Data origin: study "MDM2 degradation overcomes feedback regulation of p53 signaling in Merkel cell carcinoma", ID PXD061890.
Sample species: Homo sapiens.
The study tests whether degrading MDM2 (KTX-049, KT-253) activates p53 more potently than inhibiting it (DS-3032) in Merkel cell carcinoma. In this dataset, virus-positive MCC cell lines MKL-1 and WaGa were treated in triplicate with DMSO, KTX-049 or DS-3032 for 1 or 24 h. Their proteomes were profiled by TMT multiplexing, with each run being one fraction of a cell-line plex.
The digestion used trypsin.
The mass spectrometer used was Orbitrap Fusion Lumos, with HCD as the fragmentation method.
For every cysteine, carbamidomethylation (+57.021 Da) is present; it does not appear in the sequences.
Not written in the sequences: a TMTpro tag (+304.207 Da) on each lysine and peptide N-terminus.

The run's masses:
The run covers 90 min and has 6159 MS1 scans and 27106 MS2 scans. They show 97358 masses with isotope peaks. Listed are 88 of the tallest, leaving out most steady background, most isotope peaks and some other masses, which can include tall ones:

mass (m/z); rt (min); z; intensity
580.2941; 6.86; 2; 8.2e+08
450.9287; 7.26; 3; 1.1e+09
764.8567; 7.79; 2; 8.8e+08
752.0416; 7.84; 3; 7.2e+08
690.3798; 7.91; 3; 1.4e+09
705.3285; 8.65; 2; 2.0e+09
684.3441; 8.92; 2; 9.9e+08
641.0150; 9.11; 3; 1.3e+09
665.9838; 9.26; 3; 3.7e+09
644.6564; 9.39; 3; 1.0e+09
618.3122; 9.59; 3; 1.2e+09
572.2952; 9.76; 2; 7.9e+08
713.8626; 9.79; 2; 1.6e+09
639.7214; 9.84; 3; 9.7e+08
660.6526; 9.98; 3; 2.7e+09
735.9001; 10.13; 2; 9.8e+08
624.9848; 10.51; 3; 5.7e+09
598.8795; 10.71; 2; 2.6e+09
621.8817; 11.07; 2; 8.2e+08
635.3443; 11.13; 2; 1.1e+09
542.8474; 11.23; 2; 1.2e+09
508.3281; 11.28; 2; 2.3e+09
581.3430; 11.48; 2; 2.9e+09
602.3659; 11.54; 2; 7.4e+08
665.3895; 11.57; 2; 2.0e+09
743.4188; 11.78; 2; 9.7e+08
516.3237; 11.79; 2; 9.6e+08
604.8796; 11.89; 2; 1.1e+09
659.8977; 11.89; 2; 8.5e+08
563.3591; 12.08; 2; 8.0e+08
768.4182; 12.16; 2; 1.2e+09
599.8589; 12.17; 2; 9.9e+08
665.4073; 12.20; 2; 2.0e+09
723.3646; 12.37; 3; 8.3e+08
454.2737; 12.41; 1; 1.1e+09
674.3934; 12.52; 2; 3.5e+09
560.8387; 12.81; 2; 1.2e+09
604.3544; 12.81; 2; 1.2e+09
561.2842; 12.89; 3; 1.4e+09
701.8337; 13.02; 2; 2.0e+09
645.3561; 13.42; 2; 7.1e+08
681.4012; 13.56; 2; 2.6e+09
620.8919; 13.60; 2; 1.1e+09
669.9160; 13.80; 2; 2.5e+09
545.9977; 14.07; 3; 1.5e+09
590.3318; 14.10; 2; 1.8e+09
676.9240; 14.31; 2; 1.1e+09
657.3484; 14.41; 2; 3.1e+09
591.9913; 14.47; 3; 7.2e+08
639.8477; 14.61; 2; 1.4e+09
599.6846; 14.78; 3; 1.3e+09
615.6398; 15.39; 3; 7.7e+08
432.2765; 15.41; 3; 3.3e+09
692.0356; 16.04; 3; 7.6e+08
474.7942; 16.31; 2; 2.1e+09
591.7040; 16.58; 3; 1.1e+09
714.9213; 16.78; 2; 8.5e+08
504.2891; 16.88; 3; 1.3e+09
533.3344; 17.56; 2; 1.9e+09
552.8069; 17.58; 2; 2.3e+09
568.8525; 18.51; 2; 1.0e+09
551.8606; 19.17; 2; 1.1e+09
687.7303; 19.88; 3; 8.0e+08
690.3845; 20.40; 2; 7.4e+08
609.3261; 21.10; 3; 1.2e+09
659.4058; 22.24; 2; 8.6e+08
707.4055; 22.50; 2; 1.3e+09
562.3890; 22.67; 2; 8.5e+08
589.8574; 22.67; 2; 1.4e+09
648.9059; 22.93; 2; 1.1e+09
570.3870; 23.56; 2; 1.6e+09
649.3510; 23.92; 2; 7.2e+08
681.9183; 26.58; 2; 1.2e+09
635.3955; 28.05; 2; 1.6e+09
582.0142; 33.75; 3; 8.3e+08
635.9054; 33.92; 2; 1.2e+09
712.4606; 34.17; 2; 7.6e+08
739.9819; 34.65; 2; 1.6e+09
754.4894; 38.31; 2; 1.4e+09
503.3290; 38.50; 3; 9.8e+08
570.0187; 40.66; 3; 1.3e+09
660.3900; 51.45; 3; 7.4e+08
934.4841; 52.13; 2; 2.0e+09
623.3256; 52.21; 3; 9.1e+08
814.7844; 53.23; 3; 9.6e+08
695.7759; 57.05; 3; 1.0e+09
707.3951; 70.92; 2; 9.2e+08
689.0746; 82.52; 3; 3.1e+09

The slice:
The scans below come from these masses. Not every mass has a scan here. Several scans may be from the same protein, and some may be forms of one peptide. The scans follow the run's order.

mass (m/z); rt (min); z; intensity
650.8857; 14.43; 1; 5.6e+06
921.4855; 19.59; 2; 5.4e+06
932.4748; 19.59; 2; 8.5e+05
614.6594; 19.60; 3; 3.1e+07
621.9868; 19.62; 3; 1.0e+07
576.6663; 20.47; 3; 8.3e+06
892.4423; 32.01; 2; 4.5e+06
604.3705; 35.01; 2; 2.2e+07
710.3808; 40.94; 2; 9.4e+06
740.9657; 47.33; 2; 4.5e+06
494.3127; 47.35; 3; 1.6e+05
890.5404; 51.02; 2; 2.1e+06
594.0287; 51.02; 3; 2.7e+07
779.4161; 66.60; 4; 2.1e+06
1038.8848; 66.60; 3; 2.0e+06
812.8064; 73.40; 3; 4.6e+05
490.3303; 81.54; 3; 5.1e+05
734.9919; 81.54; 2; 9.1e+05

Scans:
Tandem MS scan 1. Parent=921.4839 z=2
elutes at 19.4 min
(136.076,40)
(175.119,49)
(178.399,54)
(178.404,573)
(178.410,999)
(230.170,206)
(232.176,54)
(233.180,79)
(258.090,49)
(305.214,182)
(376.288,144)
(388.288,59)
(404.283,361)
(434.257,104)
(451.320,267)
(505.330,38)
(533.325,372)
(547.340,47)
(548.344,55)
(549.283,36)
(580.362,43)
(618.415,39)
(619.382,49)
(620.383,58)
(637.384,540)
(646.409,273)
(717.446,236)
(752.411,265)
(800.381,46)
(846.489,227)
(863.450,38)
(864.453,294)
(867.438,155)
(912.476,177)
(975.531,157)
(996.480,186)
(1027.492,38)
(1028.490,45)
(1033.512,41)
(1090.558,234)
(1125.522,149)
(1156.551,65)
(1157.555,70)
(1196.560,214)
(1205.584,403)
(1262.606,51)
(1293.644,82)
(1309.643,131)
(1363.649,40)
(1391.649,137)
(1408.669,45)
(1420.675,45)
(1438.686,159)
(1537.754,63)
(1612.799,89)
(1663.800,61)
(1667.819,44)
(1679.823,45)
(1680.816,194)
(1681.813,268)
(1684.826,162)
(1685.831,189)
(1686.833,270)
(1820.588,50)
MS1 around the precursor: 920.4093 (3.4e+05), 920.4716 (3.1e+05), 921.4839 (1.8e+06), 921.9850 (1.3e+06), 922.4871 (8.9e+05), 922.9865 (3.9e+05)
Peak identities:
  451.32 y1
  580.36 y2
  637.38 y3
  752.41 y4
  867.44 y5
  996.48 y6
  1125.52 y7
  1196.56 y8
  1309.64 y9
  1438.69 y10
  404.28 b1
  533.33 b2
  646.41 b3
  717.45 b4
  846.49 b5
  975.53 b6
  1090.56 b7
  1205.58 b8
  1262.61 b9
  1391.65 b10
  1420.68 y10-H2O
  376.29 a1
  505.33 a2
  618.42 a3
  1363.65 a10
  912.48 p-H2O++
  305.21 tag ion
Shortlist:
#1 VELAEEDDGEK: confident
From: Serine/threonine-protein kinase WNK1 (WNK1, Q9H4A3) (or a close relative)

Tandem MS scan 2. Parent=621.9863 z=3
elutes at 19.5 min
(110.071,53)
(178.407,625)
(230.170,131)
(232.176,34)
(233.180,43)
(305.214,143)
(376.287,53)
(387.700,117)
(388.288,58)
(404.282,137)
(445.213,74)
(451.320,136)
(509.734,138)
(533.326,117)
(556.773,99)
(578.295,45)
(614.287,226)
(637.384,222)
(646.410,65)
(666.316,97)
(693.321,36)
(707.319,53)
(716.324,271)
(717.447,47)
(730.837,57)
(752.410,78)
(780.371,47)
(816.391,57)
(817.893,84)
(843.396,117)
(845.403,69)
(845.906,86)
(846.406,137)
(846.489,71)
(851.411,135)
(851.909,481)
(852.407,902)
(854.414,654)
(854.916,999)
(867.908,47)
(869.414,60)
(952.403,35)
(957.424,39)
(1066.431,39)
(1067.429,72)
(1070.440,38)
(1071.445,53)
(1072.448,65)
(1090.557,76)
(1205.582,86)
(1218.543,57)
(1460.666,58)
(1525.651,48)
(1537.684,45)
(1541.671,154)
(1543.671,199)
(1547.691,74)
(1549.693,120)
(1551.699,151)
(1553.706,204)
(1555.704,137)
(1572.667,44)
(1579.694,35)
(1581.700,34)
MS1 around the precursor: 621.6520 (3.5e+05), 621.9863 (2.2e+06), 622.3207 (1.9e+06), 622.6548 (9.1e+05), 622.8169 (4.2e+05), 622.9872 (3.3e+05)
Compared with scan 1, the neutral mass is about 21.98 Da heavier. Recurring here: that scan's b1, b2, b3, b4, b5, b7, y1 and y3. Moved by the same mass: scan 1's y8 to 1218.54, y10 to 1460.67.
Peak identities:
  451.32 y1
  637.38 y3
  387.70 y4++
  445.21 y5++
  509.73 y6++
  1218.54 y8
  666.32 y9++
  1460.67 y10
  730.84 y10++
  404.28 b1
  533.33 b2
  646.41 b3
  717.45 b4
  846.49 b5
  1090.56 b7
  376.29 a1
  305.21 tag ion
Shortlist:
#1 VELAEEDDGEK with a sodium ion in place of a proton (+21.982 Da) (unlocalised): probable
From: Serine/threonine-protein kinase WNK1 (WNK1, Q9H4A3) (or a close relative)

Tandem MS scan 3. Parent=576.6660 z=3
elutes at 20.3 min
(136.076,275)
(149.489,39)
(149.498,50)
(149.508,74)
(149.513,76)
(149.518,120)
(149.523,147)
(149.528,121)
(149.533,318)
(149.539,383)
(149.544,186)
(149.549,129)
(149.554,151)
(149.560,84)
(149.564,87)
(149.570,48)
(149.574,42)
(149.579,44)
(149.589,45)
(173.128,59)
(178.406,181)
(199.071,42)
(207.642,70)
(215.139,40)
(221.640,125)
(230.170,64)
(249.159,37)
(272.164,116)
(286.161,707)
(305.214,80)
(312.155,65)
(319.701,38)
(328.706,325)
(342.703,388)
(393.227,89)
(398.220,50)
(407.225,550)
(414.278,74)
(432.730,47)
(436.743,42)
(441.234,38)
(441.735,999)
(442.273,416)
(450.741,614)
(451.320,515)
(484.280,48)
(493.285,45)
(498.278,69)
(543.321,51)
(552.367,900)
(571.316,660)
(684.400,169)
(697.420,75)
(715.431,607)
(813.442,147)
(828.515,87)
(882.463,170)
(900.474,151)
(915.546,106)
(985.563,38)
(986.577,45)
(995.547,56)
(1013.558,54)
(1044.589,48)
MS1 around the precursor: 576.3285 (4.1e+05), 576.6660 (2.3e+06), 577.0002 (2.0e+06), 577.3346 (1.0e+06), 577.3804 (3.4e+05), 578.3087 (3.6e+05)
Peak identities:
  451.32 y1
  552.37 y2
  715.43 y3
  828.52 y4
  915.55 y5
  1044.59 y6
  442.27 b1
  221.64 b1++
  571.32 b2
  286.16 b2++
  684.40 b3
  342.70 b3++
  813.44 b4
  407.23 b4++
  900.47 b5
  450.74 b5++
  1013.56 b6
  697.42 y3-H2O
  398.22 b4-H2O++
  882.46 b5-H2O
  441.74 b5-H2O++
  995.55 b6-H2O
  498.28 b6-H2O++
  414.28 a1
  543.32 a2
  985.56 a6
  136.08 imm Y
  305.21 tag ion
Shortlist:
#1 HEIESLYTK: confident
From: Serine/threonine-protein kinase WNK1 (WNK1, Q9H4A3)

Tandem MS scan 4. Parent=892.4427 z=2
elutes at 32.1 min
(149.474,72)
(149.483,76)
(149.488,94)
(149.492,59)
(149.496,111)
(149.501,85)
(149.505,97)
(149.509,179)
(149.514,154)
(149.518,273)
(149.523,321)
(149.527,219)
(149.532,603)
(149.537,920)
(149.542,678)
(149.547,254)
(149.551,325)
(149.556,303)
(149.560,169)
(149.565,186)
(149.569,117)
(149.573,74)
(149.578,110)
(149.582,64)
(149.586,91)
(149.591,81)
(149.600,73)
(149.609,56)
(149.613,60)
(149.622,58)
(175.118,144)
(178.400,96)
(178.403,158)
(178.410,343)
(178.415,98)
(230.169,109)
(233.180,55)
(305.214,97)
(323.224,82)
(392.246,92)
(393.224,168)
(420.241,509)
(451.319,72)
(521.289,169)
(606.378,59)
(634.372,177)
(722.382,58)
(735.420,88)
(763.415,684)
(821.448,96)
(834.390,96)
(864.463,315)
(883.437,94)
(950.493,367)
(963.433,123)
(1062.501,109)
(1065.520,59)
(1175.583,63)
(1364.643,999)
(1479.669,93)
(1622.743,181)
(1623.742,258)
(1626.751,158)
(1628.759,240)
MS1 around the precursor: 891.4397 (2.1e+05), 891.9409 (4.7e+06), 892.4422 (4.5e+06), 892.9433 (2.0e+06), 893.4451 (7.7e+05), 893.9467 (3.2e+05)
Peak identities:
  175.12 y1
  393.22 y3
  722.38 y6
  821.45 y7
  950.49 y8
  1065.52 y9
  1364.64 y12
  420.24 b1
  834.39 b5
  963.43 b6
  1062.50 b7
  1175.58 b8
  392.25 a1
  883.44 p-H2O++
  305.21 tag ion
Shortlist:
#1 N[Deamidated]GNQDEVLSEAFR: confident
From: Sentrin-specific protease 1 (SENP1, Q9P0U3)

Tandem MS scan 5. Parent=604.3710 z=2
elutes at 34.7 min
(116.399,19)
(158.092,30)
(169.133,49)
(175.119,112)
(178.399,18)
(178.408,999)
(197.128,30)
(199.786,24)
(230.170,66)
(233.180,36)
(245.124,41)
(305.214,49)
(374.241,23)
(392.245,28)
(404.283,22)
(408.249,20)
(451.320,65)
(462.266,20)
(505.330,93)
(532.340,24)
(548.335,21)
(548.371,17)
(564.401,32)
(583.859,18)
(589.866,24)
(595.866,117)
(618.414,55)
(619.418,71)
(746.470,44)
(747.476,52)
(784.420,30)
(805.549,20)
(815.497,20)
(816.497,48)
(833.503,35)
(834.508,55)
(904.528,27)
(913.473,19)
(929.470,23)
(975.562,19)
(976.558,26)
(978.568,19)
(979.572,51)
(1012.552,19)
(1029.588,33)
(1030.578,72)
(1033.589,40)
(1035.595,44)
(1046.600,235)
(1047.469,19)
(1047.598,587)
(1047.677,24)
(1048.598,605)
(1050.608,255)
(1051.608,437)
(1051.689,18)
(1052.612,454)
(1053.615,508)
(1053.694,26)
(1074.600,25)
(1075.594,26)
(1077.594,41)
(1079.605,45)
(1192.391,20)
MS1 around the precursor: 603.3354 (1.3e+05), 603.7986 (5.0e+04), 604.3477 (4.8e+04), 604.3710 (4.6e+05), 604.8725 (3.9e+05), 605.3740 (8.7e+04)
Peak identities:
  175.12 y1
  462.27 y4
  816.50 y7
  392.25 b1
  505.33 b2
  618.41 b3
  746.47 b4
  833.50 b5
  158.09 y1-NH3
  245.12 y2-NH3
  815.50 b5-H2O
  305.21 tag ion
Shortlist:
#1 SLLQSLSR: probable
From: Unconventional myosin-IXb (MYO9B, Q13459)

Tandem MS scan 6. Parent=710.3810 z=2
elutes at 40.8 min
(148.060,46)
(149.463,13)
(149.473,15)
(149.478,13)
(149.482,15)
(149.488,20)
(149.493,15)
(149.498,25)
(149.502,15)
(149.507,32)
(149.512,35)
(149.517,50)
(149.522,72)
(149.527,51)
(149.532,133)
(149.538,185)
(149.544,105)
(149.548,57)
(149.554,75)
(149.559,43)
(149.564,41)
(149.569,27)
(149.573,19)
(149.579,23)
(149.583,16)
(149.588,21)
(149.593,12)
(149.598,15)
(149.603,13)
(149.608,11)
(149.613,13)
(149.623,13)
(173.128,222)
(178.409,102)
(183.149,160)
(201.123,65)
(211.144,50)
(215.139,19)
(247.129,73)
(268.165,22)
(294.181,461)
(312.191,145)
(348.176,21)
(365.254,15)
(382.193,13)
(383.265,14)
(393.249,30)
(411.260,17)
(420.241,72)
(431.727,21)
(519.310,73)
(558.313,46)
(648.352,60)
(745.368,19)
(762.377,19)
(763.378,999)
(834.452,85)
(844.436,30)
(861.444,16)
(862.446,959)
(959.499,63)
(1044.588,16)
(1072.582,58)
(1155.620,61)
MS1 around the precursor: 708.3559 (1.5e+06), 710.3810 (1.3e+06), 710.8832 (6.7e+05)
Peak identities:
  148.06 y1
  247.13 y2
  348.18 y3
  558.31 y5
  420.24 b1
  519.31 b2
  648.35 b3
  763.38 b4
  862.45 b5
  959.50 b6
  1072.58 b7
  745.37 b4-H2O
  844.44 b5-H2O
  1155.62 b8-H2O
  834.45 a5
  1044.59 a7
  173.13 int TV-CO
  183.15 int PI-CO
  201.12 int TV
  211.14 int PI
  215.14 int IT
  294.18 int PIT-H2O
  312.19 int PIT
  411.26 int VPIT
Shortlist:
#1 DVEDVPITVE: confident
From: Bystin (BYSL, Q13895)

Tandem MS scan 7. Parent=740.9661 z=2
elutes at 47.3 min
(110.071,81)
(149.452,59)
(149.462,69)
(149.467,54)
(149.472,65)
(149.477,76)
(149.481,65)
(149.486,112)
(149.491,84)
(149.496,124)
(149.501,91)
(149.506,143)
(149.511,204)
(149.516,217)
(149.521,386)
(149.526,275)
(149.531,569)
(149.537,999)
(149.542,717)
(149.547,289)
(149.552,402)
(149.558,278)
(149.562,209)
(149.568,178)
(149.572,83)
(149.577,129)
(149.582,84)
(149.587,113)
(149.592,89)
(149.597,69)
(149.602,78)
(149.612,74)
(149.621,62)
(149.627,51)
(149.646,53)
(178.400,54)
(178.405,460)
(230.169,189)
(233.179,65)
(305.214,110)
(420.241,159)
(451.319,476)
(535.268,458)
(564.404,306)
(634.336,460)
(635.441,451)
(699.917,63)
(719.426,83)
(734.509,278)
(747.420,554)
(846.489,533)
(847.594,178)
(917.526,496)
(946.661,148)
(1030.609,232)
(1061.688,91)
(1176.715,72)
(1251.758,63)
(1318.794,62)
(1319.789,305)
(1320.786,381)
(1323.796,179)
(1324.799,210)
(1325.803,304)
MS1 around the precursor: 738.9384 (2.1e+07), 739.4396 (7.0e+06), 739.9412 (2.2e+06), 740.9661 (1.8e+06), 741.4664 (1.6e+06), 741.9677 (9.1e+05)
Peak identities:
  451.32 y1
  564.40 y2
  635.44 y3
  734.51 y4
  847.59 y5
  946.66 y6
  1061.69 y7
  420.24 b1
  535.27 b2
  634.34 b3
  747.42 b4
  846.49 b5
  917.53 b6
  1030.61 b7
  719.43 a4
  305.21 tag ion
Shortlist:
#1 DDVIVALK: confident
From: tRNA wybutosine-synthesizing protein 3 homolog (TYW3, Q6IPR3)

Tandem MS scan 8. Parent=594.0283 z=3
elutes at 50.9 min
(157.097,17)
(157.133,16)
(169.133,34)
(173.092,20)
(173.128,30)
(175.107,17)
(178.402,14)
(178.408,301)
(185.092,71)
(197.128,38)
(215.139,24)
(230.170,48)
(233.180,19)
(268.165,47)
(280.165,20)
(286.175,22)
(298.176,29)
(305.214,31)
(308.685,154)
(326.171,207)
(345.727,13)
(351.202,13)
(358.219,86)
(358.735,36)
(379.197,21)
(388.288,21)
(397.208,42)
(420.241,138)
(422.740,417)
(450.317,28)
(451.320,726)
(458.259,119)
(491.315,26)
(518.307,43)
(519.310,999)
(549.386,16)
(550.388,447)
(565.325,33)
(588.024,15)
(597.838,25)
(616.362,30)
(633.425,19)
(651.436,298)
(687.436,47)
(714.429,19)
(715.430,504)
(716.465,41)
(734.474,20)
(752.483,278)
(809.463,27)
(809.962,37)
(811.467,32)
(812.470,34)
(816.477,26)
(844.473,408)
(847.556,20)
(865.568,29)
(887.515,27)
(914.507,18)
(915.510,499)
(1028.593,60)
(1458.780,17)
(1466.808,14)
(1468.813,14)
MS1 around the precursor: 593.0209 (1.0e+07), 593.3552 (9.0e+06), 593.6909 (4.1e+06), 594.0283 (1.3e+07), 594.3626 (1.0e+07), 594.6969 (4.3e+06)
Peak identities:
  451.32 y1
  550.39 y2
  651.44 y3
  752.48 y4
  865.57 y5
  420.24 b1
  519.31 b2
  616.36 b3
  715.43 b4
  844.47 b5
  915.51 b6
  1028.59 b7
  633.43 y3-H2O
  734.47 y4-H2O
  847.56 y5-H2O
  491.32 a2
  687.44 a4
  816.48 a5
  887.52 a6
  588.02 p-H2O+++
  169.13 int VP-CO
  197.13 int VP
  215.14 int LT
  268.17 int ALT-H2O
  286.18 int ALT
  326.17 int PVE
  397.21 int PVEA
  305.21 tag ion
Shortlist:
#1 DVPVEALTTVK: probable

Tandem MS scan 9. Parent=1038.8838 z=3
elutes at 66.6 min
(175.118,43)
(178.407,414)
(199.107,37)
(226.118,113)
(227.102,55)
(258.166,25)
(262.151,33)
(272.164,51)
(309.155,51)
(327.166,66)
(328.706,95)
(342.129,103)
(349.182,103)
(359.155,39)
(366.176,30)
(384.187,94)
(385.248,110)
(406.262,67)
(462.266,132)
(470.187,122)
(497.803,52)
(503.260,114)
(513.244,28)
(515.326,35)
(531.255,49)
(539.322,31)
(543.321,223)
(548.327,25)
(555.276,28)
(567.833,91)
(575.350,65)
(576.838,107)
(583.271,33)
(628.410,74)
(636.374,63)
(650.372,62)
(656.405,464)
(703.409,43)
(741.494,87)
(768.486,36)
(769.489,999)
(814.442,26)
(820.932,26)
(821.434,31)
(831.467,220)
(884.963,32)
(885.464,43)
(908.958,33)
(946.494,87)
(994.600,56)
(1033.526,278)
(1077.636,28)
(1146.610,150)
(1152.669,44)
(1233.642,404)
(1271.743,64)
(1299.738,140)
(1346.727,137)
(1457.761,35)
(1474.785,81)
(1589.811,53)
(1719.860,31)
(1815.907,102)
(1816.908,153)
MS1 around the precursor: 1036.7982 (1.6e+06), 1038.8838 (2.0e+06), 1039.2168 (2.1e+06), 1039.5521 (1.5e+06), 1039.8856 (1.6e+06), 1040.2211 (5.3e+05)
Peak identities:
  175.12 y1
  262.15 y2
  349.18 y3
  462.27 y4
  575.35 y5
  703.41 y6
  831.47 y7
  946.49 y8
  1033.53 y9
  1146.61 y10
  1233.64 y11
  1346.73 y12
  1474.79 y13
  1589.81 y14
  1815.91 y16
  406.26 b1
  543.32 b2
  272.16 b2++
  656.41 b3
  328.71 b3++
  769.49 b4
  385.25 b4++
  994.60 b6
  497.80 b6++
  548.33 b7++
  1152.67 b8
  576.84 b8++
  1299.74 b9
  650.37 b9++
  820.93 b12++
  884.96 b13++
  814.44 y7-NH3
  1457.76 y13-NH3
  1077.64 b7-H2O
  539.32 b7-H2O++
  567.83 b8-H2O++
  515.33 a2
  628.41 a3
  741.49 a4
  1271.74 a9
  199.11 int PE-CO
  226.12 int PQ
  227.10 int PE
  309.16 int PQT-H2O
  327.17 int PQT
  342.13 int PED
  384.19 int PQTG
  470.19 int PEDQ
  531.26 int PQTGF
  583.27 int PEDQL
  821.43 b12++ iso1
  885.46 b13++ iso1
  1816.91 y16 iso1
Shortlist:
#1 THLLPQTGFPEDQLSLSDQQILSSR: confident
From: Sentrin-specific protease 1 (SENP1, Q9P0U3)

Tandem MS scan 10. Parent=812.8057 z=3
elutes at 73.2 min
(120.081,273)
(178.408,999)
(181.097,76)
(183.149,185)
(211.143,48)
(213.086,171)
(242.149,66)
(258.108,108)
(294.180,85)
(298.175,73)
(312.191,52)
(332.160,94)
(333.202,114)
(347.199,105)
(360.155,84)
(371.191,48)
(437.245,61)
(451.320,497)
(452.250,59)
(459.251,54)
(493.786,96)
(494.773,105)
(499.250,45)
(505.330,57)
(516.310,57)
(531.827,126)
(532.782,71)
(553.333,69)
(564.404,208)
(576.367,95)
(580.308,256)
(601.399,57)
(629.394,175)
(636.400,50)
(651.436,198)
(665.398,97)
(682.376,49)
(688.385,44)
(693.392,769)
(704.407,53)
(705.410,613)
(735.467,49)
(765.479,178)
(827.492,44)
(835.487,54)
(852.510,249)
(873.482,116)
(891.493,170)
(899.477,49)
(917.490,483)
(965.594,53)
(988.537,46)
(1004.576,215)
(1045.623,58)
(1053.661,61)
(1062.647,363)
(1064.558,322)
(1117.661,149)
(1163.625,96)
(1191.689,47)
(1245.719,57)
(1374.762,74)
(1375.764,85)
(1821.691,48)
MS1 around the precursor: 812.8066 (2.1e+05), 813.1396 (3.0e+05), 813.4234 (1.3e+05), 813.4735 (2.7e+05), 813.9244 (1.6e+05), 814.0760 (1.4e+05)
Peak identities:
  451.32 y1
  564.40 y2
  651.44 y3
  765.48 y4
  852.51 y5
  965.59 y6
  1062.65 y7
  531.83 y7++
  1191.69 y8
  452.25 b1
  580.31 b2
  693.39 b3
  891.49 b5
  1004.58 b6
  1117.66 b7
  1245.72 b8
  1374.76 b9
  835.49 y5-NH3
  1045.62 y7-NH3
  516.31 b2-CH4SO
  629.39 b3-CH4SO
  827.49 b5-CH4SO
  873.48 b5-H2O
  1053.66 b7-CH4SO
  665.40 a3
  183.15 int IP-CO
  211.14 int IP
  242.15 int QI
  258.11 int QE
  294.18 int IPT-H2O
  298.18 int PLS
  312.19 int IPT
  371.19 int LQE
  499.25 int PLSNS
  553.33 int PTLLQ
  682.38 int PTLLQE
  1375.76 b9 iso1
Shortlist:
#1 M[Oxidation]QIPTLLQEPLSNSLK: confident
From: Transcriptional regulator Kaiso (ZBTB33, Q86T24)

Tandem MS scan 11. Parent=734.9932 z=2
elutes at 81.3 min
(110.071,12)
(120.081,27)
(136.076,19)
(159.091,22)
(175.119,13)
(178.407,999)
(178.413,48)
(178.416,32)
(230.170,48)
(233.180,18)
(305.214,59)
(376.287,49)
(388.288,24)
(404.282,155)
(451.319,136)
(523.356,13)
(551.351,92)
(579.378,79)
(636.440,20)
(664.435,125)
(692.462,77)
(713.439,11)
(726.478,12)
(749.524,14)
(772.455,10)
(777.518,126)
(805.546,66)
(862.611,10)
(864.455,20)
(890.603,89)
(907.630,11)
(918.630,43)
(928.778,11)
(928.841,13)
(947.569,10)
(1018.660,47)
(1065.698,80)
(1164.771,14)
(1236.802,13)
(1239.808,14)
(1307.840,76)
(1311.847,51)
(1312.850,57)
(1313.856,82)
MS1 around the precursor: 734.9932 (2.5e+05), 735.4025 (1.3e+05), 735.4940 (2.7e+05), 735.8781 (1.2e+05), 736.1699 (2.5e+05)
Peak identities:
  451.32 y1
  579.38 y2
  692.46 y3
  805.55 y4
  918.63 y5
  1065.70 y6
  404.28 b1
  551.35 b2
  664.44 b3
  777.52 b4
  890.60 b5
  1018.66 b6
  376.29 a1
  523.36 a2
  636.44 a3
  749.52 a4
  862.61 a5
  726.48 p-NH3++
  120.08 imm F
  305.21 tag ion
Shortlist:
#1 VFLLLQK: confident
From: Cyclin-dependent kinase 19 (CDK19, Q9BWU1)

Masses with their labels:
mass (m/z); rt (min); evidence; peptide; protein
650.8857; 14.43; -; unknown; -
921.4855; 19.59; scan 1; VELAEEDDGEK; WNK1 (or a close relative)
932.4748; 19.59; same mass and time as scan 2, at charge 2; VELAEEDDGEK and a sodium ion in place of a proton (+21.982 Da), position not fixed by the fragments; WNK1 (or a close relative)
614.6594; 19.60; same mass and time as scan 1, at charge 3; VELAEEDDGEK; WNK1 (or a close relative)
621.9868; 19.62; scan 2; VELAEEDDGEK, carrying a sodium ion in place of a proton (+21.982 Da) at an undetermined site; WNK1 (or a close relative)
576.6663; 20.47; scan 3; HEIESLYTK; WNK1
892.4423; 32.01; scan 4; N[Deamidated]GNQDEVLSEAFR; SENP1
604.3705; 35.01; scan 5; SLLQSLSR; MYO9B
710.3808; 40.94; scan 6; DVEDVPITVE; BYSL
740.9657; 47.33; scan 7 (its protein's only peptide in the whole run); DDVIVALK; TYW3 (rests on one peptide)
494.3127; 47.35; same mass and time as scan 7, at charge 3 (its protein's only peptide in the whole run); DDVIVALK; TYW3 (rests on one peptide)
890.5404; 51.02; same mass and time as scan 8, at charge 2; DVPVEALTTVK; -
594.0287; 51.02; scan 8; DVPVEALTTVK; -
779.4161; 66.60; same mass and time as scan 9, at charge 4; THLLPQTGFPEDQLSLSDQQILSSR; SENP1
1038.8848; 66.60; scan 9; THLLPQTGFPEDQLSLSDQQILSSR; SENP1
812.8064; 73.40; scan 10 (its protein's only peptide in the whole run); M[Oxidation]QIPTLLQEPLSNSLK; ZBTB33 (rests on one peptide)
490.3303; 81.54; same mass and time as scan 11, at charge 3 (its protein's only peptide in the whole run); VFLLLQK; CDK19 (rests on one peptide)
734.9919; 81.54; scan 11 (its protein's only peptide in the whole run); VFLLLQK; CDK19 (rests on one peptide)

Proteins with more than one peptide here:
- Scans 1, 2 and 3: 2 peptides of Serine/threonine-protein kinase WNK1 (WNK1, Q9H4A3). These scans cover residues 487-497 and 2096-2104 of its 2382 residues. 1 of the peptides could also come from a close relative.
- Scans 4 and 9: 2 peptides of Sentrin-specific protease 1 (SENP1, Q9P0U3). These scans cover residues 26-50 and 437-449 of its 644 residues.